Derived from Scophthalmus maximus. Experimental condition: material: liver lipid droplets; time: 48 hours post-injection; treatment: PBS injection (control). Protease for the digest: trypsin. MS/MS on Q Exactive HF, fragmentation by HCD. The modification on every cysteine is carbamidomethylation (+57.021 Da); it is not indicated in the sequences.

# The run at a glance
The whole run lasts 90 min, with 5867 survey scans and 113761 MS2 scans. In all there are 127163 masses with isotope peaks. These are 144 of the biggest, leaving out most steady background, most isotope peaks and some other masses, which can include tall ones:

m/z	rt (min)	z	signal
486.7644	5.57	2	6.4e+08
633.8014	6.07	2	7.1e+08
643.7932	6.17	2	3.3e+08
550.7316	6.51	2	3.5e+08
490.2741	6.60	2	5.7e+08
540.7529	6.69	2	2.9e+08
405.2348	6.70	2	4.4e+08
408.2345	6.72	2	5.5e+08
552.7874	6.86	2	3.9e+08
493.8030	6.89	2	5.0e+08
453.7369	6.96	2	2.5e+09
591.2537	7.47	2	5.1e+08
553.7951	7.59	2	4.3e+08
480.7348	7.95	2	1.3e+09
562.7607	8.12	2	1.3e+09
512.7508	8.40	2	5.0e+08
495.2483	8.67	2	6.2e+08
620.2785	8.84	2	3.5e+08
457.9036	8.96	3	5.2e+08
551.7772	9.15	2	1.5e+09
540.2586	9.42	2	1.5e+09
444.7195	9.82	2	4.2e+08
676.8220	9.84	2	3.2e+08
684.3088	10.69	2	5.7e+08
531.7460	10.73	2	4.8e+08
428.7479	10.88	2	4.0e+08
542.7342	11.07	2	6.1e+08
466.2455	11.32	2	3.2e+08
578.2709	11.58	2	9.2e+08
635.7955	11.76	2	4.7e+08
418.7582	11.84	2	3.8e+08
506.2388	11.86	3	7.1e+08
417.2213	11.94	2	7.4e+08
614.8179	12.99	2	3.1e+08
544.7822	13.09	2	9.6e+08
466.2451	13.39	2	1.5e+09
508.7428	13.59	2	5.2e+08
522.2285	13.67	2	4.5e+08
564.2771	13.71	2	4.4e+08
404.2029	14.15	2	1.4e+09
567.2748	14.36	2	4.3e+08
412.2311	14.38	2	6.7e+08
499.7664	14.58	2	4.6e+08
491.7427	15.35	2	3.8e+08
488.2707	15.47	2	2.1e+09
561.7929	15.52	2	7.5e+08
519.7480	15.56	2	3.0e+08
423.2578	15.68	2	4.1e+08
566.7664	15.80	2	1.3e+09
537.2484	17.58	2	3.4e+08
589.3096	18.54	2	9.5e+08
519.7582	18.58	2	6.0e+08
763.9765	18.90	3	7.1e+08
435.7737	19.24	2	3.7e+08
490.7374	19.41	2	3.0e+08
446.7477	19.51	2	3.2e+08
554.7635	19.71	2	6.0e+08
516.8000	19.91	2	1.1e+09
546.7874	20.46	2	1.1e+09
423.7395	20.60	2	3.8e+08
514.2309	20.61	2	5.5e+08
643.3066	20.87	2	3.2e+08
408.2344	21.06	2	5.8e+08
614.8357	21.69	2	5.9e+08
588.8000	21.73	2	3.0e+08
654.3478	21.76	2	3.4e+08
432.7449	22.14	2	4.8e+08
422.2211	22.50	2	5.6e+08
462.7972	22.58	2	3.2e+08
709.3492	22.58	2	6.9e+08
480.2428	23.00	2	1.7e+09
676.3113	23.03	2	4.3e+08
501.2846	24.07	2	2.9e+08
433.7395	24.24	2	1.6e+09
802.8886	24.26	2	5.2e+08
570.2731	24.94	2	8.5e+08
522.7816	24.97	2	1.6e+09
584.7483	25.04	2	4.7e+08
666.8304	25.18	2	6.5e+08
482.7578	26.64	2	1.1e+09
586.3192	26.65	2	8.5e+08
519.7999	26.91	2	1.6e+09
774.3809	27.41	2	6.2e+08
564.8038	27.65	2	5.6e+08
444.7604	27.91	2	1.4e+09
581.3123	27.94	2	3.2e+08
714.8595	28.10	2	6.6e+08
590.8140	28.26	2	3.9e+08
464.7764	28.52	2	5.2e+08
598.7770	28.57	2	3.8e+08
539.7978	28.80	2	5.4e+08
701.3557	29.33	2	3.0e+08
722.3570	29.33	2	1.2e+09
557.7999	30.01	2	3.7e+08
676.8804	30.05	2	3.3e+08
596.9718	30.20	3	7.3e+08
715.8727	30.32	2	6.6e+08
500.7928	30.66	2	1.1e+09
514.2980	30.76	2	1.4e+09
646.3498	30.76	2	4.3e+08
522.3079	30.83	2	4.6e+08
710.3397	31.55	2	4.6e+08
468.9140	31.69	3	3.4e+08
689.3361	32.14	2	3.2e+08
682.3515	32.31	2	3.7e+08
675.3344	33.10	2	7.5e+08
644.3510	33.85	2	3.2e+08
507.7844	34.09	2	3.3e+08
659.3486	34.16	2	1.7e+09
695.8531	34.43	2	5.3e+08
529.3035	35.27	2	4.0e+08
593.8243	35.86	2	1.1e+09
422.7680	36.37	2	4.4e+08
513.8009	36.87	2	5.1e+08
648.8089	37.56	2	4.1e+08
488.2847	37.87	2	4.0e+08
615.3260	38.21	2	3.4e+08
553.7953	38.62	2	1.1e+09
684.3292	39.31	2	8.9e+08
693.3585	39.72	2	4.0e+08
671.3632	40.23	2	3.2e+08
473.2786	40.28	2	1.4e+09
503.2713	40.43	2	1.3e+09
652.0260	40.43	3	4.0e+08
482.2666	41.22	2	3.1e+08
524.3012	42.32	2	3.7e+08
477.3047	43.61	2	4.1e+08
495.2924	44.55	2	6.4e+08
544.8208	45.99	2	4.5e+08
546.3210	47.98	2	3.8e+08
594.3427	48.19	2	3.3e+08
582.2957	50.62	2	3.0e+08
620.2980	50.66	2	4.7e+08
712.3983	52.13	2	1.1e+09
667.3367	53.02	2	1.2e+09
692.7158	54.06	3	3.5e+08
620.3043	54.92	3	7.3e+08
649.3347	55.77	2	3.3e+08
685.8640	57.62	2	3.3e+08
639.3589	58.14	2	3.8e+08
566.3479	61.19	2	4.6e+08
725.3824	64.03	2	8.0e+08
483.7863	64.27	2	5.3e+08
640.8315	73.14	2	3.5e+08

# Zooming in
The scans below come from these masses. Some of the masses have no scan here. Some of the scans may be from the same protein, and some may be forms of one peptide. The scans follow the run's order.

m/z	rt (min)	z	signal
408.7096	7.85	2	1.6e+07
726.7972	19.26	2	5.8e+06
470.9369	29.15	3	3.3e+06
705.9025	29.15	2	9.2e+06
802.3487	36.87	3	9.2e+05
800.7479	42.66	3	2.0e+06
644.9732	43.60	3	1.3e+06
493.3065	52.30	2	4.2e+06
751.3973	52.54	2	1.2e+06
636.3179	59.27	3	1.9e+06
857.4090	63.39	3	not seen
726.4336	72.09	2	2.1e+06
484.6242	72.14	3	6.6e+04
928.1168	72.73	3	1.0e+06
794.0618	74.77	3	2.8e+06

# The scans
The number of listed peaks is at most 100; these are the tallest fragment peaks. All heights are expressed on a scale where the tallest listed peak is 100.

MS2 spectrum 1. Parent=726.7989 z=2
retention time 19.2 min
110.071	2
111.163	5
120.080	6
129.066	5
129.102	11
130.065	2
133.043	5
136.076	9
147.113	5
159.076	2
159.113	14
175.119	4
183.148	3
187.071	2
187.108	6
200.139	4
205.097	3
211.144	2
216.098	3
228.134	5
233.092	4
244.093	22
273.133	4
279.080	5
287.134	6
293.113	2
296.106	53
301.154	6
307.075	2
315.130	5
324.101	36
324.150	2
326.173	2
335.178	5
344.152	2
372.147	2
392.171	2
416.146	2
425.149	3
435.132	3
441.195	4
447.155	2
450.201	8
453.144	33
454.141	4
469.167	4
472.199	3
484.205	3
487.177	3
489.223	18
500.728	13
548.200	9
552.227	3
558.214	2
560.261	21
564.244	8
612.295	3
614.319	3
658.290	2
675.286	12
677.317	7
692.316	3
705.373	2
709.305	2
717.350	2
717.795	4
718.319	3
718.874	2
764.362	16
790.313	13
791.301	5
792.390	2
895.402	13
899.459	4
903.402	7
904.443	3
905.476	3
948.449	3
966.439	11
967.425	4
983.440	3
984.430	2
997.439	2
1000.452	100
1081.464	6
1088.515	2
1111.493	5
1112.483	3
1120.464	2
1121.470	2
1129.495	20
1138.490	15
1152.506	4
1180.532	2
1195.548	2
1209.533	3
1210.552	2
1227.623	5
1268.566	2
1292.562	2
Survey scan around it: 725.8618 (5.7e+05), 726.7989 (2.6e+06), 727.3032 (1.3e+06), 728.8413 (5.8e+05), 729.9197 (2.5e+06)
Proposed peptide: CYEPLDDAPGCR (99%)
Peak assignments:
133.043	a1
136.076	immonium Y
159.076	DA-CO internal
175.119	y1
183.148	PL-CO internal
187.071	DA internal
211.144	PL internal
293.113	YE internal
296.106	a2
324.101	b2
326.173	PLD internal
392.171	y3
425.149	a3
435.132	b3-H2O
441.195	PLDD internal
453.144	b3
472.199	y4-NH3
489.223	y4
500.728	y9 2+
560.261	y5
675.286	y6
717.795	parent-H2O 2+
790.313	y7
903.402	y8
1000.452	y9
1129.495	y10
1292.562	y11

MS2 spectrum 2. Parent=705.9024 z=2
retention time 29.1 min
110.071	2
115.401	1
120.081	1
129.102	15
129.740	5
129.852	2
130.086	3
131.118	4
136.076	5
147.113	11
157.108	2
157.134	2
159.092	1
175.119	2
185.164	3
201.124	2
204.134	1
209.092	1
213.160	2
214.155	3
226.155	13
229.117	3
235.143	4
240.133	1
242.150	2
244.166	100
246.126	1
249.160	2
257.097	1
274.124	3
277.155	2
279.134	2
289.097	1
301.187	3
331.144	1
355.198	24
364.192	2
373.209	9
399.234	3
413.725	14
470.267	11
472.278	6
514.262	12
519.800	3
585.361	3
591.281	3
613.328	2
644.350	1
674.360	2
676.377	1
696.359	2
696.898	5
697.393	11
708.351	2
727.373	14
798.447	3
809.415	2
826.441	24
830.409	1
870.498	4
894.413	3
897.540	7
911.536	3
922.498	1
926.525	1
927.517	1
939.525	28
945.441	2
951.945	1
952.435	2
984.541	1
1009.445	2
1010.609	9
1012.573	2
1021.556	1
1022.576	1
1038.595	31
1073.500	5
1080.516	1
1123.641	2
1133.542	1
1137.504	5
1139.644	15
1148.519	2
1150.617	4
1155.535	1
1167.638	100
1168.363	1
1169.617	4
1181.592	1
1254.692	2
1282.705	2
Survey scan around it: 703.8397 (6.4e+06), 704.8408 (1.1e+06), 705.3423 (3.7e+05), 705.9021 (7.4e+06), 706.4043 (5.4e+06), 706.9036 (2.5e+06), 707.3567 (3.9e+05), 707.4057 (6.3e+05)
Proposed peptide: RIEDVNVLVEPK (99%)
Peak assignments:
129.102	y1-H2O
130.086	y1-NH3
147.113	y1
185.164	VL-CO internal
201.124	VE-CO internal
213.160	VL internal
226.155	y2-H2O
229.117	VE internal
244.166	y2
355.198	y3-H2O
364.192	b6 2+
373.209	y3
399.234	b3
413.725	b7 2+
470.267	b8 2+
472.278	y4
514.262	b4
519.800	b9 2+
585.361	y5
613.328	b5
696.898	parent-H2O 2+
697.393	parent-NH3 2+
727.373	b6
798.447	a7
809.415	b7-NH3
826.441	b7
897.540	y8
911.536	a8
922.498	b8-NH3
939.525	b8
1012.573	y9
1038.595	b9
1139.644	a10
1150.617	b10-NH3
1167.638	b10
1254.692	y11

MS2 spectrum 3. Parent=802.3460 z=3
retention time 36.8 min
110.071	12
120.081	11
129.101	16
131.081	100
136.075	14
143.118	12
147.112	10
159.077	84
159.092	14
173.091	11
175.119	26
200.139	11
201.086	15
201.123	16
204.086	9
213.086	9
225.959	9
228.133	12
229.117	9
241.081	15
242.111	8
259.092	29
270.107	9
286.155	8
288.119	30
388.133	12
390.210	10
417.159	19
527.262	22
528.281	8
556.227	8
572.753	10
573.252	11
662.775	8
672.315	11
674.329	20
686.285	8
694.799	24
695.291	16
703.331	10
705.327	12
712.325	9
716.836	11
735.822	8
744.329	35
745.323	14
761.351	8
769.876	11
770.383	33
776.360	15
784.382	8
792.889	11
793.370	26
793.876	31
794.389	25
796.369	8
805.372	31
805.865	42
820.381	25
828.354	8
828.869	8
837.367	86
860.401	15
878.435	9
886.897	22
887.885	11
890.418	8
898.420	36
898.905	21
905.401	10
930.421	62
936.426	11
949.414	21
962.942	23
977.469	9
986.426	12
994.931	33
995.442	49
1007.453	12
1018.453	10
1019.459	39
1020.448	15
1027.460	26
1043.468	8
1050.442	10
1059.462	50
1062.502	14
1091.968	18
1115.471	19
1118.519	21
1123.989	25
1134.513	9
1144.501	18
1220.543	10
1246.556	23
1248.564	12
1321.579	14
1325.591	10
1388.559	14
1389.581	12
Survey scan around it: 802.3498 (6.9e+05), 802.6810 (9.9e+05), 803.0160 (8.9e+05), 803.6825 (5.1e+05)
Proposed peptide: SAEEESVWVEDHM[Oxidation]WFHQSR (99%)
Peak assignments:
110.071	immonium H
120.081	immonium F
131.081	a2
159.077	b2
159.092	immonium W
173.091	AE-CO internal
175.119	y1
201.086	AE internal
201.123	VE-CO internal
229.117	VE internal
241.081	EE-H2O internal
259.092	EE internal
270.107	b3-H2O
286.155	VW internal
288.119	b3
388.133	EEE internal
390.210	y3
417.159	b4
527.262	y4
572.753	y8 2+
573.252	y8 2+ isotope
674.329	y5
686.285	y10-NH3 2+
694.799	y10 2+
712.325	y11-CH4SO 2+
735.822	y11-NH3 2+
744.329	y11 2+
805.372	y12-CH4SO 2+
828.354	y12-H2O 2+
828.869	y12-NH3 2+
837.367	y12 2+
860.401	y6
886.897	y13 2+
898.420	y14-CH4SO 2+
930.421	y14 2+
962.942	y15-CH4SO 2+
986.426	y15-NH3 2+
994.931	y15 2+
995.442	y15 2+ isotope
1007.453	y7
1027.460	y16-CH4SO 2+
1050.442	y16-H2O 2+
1059.462	y16 2+
1115.471	y17-NH3 2+
1123.989	y17 2+
1144.501	y8
1388.559	y10

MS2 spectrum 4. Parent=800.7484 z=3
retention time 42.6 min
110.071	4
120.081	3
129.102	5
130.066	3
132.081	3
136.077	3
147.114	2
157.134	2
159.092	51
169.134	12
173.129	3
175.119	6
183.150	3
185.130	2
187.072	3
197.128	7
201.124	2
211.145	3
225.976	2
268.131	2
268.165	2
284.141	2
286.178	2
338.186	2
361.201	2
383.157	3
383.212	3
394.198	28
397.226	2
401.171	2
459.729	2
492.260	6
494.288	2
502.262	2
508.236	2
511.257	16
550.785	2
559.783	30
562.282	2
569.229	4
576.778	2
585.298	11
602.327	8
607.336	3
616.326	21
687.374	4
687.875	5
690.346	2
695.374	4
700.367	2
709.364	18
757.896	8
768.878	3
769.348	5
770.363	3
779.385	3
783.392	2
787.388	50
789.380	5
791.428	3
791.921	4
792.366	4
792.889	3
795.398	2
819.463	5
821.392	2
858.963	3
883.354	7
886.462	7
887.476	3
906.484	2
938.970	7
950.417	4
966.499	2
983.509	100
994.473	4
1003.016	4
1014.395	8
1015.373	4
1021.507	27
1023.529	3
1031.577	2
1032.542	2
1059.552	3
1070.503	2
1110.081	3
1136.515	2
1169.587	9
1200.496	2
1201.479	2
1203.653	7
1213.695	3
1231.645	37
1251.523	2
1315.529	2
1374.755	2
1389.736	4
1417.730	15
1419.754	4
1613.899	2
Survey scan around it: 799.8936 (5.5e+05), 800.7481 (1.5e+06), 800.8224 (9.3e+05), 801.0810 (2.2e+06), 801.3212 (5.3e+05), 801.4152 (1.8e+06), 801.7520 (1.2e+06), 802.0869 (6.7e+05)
Proposed peptide: TVHRPIDSDPLWPVPQNCLR (99%)
Peak assignments:
110.071	immonium H
159.092	immonium W
169.134	PV-CO internal
173.129	a2
175.119	y1
183.150	PI-CO internal
197.128	PV internal
201.124	b2
211.145	PI internal
284.141	WP internal
338.186	b3
383.212	WPV internal
394.198	y6 2+
397.226	PLW internal
492.260	y8 2+
494.288	b4
511.257	b9 2+
550.785	b10-H2O 2+
559.783	b10 2+
562.282	y4
576.778	y9-NH3 2+
585.298	y9 2+
616.326	b11 2+
690.346	y5
700.367	b12-H2O 2+
709.364	b12 2+
757.896	b13 2+
770.363	y6-NH3
787.388	y6
886.462	y7
906.484	b8
966.499	y8-NH3
983.509	y8
1021.507	b9
1023.529	y17-NH3 2+
1169.587	y9
1203.653	a11
1231.645	b11
1389.736	a12
1417.730	b12

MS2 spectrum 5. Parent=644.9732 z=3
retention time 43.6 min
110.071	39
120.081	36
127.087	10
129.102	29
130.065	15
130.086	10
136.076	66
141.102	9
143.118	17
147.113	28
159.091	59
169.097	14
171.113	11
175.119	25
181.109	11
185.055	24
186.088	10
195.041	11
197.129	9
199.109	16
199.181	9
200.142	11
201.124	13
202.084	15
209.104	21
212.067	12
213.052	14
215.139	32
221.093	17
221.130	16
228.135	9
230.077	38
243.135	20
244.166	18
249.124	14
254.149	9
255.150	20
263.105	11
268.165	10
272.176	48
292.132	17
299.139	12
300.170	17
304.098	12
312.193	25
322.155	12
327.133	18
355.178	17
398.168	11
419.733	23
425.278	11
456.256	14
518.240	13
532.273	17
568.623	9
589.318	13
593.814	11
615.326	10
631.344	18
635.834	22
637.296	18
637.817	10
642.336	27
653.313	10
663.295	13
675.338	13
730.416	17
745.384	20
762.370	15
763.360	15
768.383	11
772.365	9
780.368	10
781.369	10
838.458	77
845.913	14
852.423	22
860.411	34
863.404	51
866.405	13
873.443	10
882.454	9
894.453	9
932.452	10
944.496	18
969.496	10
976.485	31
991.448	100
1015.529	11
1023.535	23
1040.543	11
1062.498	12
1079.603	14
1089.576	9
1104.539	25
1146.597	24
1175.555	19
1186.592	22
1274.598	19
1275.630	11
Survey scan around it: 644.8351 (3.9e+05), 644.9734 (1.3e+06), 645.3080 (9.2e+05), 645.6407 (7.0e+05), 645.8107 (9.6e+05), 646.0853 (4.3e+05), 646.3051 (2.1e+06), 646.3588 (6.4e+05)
Proposed peptide: DNPAWYYGQPVWHTAK (99%)
Peak assignments:
110.071	immonium H
129.102	y1-H2O
130.086	y1-NH3
136.076	immonium Y
147.113	y1
159.091	immonium W
200.142	y2-H2O
201.124	y2-NH3
202.084	a2
212.067	b2-H2O
213.052	b2-NH3
230.077	b2
299.139	a3
327.133	b3
355.178	PAW internal
398.168	b4
419.733	y7 2+
456.256	y4
518.240	PAWY internal
593.814	y10 2+
642.336	y5
675.338	y11 2+
768.383	y12 2+
838.458	y7
852.423	y14 2+
1023.535	y9
1186.592	y10

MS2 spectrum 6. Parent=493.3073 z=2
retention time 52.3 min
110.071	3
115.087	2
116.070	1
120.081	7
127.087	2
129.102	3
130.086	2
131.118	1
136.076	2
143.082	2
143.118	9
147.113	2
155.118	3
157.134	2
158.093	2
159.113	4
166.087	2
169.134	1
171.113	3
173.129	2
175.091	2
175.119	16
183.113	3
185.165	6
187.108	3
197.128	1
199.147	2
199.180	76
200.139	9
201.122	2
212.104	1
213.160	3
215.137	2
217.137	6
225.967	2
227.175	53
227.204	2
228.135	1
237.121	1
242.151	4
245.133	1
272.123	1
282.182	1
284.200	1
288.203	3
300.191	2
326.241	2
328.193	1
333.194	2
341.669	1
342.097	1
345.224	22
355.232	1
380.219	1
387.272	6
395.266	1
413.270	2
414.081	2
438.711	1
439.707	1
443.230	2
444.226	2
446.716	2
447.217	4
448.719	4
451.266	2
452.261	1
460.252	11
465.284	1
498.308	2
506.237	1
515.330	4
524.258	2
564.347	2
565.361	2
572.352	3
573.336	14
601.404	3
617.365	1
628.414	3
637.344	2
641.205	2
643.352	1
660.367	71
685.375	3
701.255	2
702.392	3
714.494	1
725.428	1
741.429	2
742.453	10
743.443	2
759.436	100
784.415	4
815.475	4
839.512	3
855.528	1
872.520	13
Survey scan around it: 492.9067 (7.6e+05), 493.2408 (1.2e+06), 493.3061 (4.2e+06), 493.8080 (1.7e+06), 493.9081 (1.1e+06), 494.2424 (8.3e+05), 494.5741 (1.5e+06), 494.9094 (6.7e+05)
Proposed peptide: LLVSLDGLR (99%)
Peak assignments:
143.118	GL-CO internal
158.093	y1-NH3
159.113	VS-CO internal
171.113	GL internal
173.129	SL-CO internal
175.119	y1
183.113	SL-H2O internal
185.165	LV-CO internal
187.108	VS internal
199.180	a2
201.122	SL internal
213.160	LV internal
227.175	b2
282.182	LVS-H2O internal
288.203	y2
300.191	LVS internal
326.241	b3
345.224	y3
380.219	y7 2+
395.266	b4-H2O
460.252	y4
573.336	y5
660.367	y6
741.429	y7-H2O
759.436	y7
872.520	y8

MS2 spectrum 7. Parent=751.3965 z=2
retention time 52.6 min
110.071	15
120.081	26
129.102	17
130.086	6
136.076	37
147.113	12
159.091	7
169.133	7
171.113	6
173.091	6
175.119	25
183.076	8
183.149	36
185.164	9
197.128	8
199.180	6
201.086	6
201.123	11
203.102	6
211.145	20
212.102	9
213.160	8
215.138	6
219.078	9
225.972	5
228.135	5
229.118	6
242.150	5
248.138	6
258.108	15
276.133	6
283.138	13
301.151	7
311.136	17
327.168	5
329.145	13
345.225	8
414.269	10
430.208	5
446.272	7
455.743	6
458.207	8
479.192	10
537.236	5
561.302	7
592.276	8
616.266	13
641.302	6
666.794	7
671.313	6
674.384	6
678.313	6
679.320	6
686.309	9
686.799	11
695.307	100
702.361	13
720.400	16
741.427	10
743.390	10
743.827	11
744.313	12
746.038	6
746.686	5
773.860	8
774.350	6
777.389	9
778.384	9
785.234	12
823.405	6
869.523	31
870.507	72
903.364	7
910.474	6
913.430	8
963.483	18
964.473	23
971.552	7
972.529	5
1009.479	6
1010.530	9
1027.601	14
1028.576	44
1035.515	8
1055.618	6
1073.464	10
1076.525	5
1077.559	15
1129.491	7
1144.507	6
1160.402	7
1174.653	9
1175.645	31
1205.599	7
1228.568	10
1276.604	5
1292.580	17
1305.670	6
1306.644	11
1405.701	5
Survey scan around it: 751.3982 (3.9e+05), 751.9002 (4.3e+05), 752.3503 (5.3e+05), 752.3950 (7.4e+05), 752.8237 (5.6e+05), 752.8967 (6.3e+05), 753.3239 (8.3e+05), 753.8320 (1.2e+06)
Proposed peptide: VPTQLWVCTELR (90%)
Peak assignments:
159.091	immonium W
169.133	a2
175.119	y1
197.128	b2
678.313	y5
777.389	y6
963.483	y7
1305.670	y10

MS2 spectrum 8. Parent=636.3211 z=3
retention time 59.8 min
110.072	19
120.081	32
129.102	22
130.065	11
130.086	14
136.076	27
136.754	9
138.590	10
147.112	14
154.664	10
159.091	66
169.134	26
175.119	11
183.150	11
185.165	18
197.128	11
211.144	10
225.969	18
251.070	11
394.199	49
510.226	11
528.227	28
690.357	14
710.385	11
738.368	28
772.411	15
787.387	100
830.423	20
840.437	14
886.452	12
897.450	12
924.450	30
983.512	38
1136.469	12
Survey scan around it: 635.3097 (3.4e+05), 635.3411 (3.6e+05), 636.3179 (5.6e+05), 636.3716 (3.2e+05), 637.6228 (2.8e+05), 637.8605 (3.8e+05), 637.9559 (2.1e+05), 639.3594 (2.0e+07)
Relative to scan 4, this peptide measures about 493.28 Da lighter. The peaks in common include that scan's y1, y6, y6 2+, y7 and y8. Moved by the same mass: scan 4's b9 to 528.227 (b5 here), b11 to 738.368 (b7 here), b12 to 924.450 (b8 here).
Proposed peptide: PIDSDPLWPVPQNCLR (90%)
Peak assignments:
159.091	immonium W
169.134	PV-CO internal
175.119	y1
183.150	a2
197.128	PV internal
211.144	b2
394.199	y6 2+
510.226	b5-H2O
528.227	b5
690.357	y11 2+
738.368	b7
787.387	y6
886.452	y7
924.450	b8
983.512	y8

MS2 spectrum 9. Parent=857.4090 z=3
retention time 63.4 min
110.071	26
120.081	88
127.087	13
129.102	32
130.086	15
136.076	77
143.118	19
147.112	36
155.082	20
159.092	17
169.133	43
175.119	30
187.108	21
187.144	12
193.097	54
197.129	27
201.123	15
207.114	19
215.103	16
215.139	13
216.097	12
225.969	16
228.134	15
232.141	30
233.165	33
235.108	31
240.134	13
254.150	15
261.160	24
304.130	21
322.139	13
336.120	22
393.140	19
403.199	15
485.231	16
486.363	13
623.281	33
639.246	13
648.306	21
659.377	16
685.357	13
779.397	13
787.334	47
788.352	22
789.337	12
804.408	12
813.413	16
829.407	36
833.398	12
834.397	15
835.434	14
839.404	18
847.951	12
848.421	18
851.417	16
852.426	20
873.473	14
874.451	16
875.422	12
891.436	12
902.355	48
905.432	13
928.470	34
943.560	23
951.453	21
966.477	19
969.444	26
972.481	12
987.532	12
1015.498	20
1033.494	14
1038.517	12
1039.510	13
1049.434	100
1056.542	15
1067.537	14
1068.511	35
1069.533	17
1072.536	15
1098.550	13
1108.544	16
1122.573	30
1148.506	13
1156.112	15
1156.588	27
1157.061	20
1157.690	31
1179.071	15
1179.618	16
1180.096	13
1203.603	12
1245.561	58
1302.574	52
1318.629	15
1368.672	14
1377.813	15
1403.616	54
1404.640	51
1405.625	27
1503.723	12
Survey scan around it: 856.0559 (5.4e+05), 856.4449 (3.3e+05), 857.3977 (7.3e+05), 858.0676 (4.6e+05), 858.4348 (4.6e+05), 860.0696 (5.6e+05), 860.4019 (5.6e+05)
Proposed peptide: YASVYN[Deamidated]GVNVVTGPVFDYNYDGR (55%); alternatively YASVYNGVNVVTGPVFDYNYDGR at M+1 (25%); alternatively YASVYNGVN[Deamidated]VVTGPVFDYNYDGR (10%)
The 1 Da shift has two readings: isotope or deamidation.
Peak assignments (top candidate):
120.081	immonium F
136.076	immonium Y
175.119	y1
207.114	a2
232.141	y2
235.108	b2
254.150	GPV internal
304.130	b3-H2O
322.139	b3
336.120	YN[Deamidated]G internal
393.140	DYN internal
403.199	b4-H2O
623.281	y10 2+
787.334	y6
902.355	y7
969.444	b9
1049.434	y8
1068.511	b10
1148.506	y9
1245.561	y10
1302.574	y11
1403.616	y12
1503.723	b15-H2O

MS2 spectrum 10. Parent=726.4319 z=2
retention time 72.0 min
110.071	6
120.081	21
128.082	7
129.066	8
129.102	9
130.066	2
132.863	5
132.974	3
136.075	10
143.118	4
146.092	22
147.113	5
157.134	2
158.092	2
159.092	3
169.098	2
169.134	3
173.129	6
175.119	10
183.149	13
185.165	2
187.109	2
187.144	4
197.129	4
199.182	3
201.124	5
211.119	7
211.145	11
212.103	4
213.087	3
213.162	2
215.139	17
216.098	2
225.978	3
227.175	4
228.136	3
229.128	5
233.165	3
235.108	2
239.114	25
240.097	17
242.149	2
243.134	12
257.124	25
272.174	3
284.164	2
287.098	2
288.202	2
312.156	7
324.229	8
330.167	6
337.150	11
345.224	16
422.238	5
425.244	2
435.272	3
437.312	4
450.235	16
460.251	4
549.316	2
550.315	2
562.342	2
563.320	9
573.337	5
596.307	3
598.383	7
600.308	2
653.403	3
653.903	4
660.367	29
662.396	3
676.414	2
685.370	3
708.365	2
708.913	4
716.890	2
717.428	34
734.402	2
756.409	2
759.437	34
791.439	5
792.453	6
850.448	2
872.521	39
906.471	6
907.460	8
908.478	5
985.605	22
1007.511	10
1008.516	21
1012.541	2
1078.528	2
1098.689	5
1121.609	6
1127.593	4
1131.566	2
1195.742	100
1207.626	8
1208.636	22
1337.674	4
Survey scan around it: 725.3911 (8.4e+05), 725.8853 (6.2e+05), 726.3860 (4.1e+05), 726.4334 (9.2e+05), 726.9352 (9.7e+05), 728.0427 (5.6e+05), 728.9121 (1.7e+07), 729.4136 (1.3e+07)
Against scan 6, the neutral mass is about 466.25 Da heavier. The peaks in common include scan 6's y1, y2, y3, y4, y5, y6, y7 and y8.
Proposed peptide: QQPLLLVSLDGLR (99%)
Peak assignments:
158.092	y1-NH3
169.098	VS-H2O internal
173.129	SL-CO internal
175.119	y1
183.149	PL-CO internal
185.165	LV-CO internal
187.109	VS internal
199.182	LL-CO internal
201.124	SL internal
211.145	PL internal
213.162	LV internal
227.175	LL internal
229.128	a2
239.114	b2-H2O
240.097	b2-NH3
257.124	b2
288.202	y2
324.229	PLL internal
337.150	b3-NH3
345.224	y3
437.312	PLLL internal
450.235	b4-NH3
460.251	y4
563.320	b5-NH3
573.337	y5
653.403	y12-H2O 2+
653.903	y12-H2O 2+ isotope
660.367	y6
717.428	parent-H2O 2+
759.437	y7
872.521	y8
985.605	y9
1098.689	y10
1195.742	y11
Probable second peptide in the scan: LESLTDEINFLR, charge 2, m/z 725.38; its peaks: b2 243.134, b3 330.167, y3 435.272, y4 549.316, y5 662.396, y6 791.439, y7 906.471, y8 1007.511, y10 1207.626

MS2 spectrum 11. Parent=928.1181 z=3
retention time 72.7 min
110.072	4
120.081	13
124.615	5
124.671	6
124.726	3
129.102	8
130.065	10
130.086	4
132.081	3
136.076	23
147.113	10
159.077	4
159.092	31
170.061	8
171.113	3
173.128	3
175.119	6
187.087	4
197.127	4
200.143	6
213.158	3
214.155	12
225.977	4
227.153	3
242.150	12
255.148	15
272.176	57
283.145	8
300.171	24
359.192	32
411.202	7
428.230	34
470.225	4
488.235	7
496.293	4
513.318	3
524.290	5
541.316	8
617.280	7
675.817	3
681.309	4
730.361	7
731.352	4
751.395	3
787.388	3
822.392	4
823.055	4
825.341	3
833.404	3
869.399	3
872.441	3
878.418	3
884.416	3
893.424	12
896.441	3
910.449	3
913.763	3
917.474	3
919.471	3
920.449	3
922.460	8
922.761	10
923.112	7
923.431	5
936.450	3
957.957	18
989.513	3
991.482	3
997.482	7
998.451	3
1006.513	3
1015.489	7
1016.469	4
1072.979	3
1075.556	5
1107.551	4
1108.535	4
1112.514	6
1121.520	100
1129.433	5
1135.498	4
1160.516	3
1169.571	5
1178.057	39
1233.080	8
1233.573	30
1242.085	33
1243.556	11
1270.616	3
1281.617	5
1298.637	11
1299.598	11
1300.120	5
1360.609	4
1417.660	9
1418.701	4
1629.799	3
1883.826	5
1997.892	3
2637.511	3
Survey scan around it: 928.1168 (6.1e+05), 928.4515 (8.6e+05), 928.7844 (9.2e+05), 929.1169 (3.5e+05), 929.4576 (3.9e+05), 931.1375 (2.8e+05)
Proposed peptide: WLQLPDDERPDFYTLYLEEPDK (99%)
Peak assignments:
120.081	immonium F
129.102	y1-H2O
130.086	y1-NH3
136.076	immonium Y
147.113	y1
159.092	immonium W
214.155	LQ-CO internal
242.150	LQ internal
272.176	a2
300.171	b2
359.192	y3
411.202	b3-NH3
428.230	b3
470.225	y4-H2O
488.235	y4
513.318	a4
524.290	b4-NH3
541.316	b4
617.280	y5
730.361	y6
893.424	y7
936.450	b15-H2O 2+
957.957	y15 2+
997.482	b8
1006.513	y8
1015.489	y16 2+
1072.979	y17 2+
1107.551	y9
1112.514	y18-H2O 2+
1121.520	y18 2+
1178.057	y19 2+
1233.080	y20-H2O 2+
1233.573	b10-NH3
1242.085	y20 2+
1270.616	y10
1298.637	y21 2+
1629.799	y13

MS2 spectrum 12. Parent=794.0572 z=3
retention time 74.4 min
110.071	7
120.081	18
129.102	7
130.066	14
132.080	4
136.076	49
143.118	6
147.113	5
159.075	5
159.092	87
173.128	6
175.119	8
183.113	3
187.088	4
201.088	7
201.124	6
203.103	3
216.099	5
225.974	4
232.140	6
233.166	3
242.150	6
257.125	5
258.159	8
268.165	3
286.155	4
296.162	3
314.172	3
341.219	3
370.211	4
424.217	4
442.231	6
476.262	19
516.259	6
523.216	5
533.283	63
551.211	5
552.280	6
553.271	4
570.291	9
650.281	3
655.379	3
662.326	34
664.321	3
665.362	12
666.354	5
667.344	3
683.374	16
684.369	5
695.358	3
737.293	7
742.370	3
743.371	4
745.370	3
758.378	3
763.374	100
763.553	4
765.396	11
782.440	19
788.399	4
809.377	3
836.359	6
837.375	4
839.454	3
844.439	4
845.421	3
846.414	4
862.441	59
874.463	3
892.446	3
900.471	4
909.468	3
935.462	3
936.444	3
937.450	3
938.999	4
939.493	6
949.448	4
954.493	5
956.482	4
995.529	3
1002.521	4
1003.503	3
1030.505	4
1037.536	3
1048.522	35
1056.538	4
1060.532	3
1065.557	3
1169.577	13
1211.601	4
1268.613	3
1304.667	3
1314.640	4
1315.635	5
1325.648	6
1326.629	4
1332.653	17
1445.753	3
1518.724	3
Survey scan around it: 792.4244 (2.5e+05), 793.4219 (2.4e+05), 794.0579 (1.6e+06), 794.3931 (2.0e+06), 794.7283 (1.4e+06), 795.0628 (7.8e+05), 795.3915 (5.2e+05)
Proposed peptide: EALQQLVGDTGGYWVTEGPFGR (99%)
Peak assignments:
120.081	immonium F
136.076	immonium Y
159.075	TG internal
159.092	immonium W
173.128	VT-CO internal
175.119	y1
183.113	VT-H2O internal
201.088	b2
201.124	VT internal
216.099	TGG internal
232.140	y2
242.150	LQ internal
257.125	QQ internal
258.159	WV-CO internal
286.155	WV internal
296.162	b3-H2O
314.172	b3
341.219	QLV internal
370.211	LQQ internal
424.217	b4-H2O
442.231	b4
476.262	y4
516.259	y5-NH3
533.283	y5
552.280	b5-H2O
553.271	b5-NH3
570.291	b5
655.379	a6
662.326	y6
665.362	b6-H2O
666.354	b6-NH3
683.374	b6
745.370	y7-H2O
763.374	y7
782.440	b7
839.454	b8
844.439	y8-H2O
845.421	y8-NH3
862.441	y8
937.450	b9-NH3
954.493	b9
1030.505	y9-H2O
1037.536	b10-H2O
1048.522	y9
1169.577	b12
1211.601	y10
1268.613	y11
1314.640	b13-H2O
1315.635	b13-NH3
1325.648	y12
1332.653	b13
1518.724	b14

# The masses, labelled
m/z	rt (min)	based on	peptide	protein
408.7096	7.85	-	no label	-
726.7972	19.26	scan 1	CYEPLDDAPGCR	Putative venom phosphodiesterase 1-like (A0A2U9CWU8)
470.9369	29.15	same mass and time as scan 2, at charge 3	RIEDVNVLVEPK	Putative venom phosphodiesterase 1-like (A0A2U9CWU8)
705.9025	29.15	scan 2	RIEDVNVLVEPK	Putative venom phosphodiesterase 1-like (A0A2U9CWU8)
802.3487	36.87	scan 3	SAEEESVWVEDHM[Oxidation]WFHQSR	Putative venom phosphodiesterase 1-like (A0A2U9CWU8)
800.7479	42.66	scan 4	TVHRPIDSDPLWPVPQNCLR	Putative venom phosphodiesterase 1-like (A0A2U9CWU8)
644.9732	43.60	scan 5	DNPAWYYGQPVWHTAK	Putative venom phosphodiesterase 1-like (A0A2U9CWU8)
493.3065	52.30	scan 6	LLVSLDGLR	Putative venom phosphodiesterase 1-like (A0A2U9CWU8)
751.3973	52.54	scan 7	VPTQLWVCTELR	Putative venom phosphodiesterase 1-like (A0A2U9CWU8)
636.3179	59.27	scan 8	PIDSDPLWPVPQNCLR	Putative venom phosphodiesterase 1-like (A0A2U9CWU8)
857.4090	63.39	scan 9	YASVYN[Deamidated]GVNVVTGPVFDYNYDGR (uncertain)	Putative venom phosphodiesterase 1-like (A0A2U9CWU8)
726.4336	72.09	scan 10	QQPLLLVSLDGLR	Putative venom phosphodiesterase 1-like (A0A2U9CWU8)
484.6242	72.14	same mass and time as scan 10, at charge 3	QQPLLLVSLDGLR	Putative venom phosphodiesterase 1-like (A0A2U9CWU8)
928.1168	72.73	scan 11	WLQLPDDERPDFYTLYLEEPDK	Putative venom phosphodiesterase 1-like (A0A2U9CWU8)
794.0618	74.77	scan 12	EALQQLVGDTGGYWVTEGPFGR	Putative venom phosphodiesterase 1-like (A0A2U9CWU8)

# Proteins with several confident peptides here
- Scans 1, 2, 3, 4, 5, 6, 7, 8, 9, 10, 11 and 12: 12 peptides of Putative venom phosphodiesterase 1-like (LOC118291633, A0A2U9CWU8). These scans cover residues 54-65, 86-97, 153-165, 240-255, 300-321, 379-400, 447-458, 638-657, 727-749 and 811-829 of its 867 residues.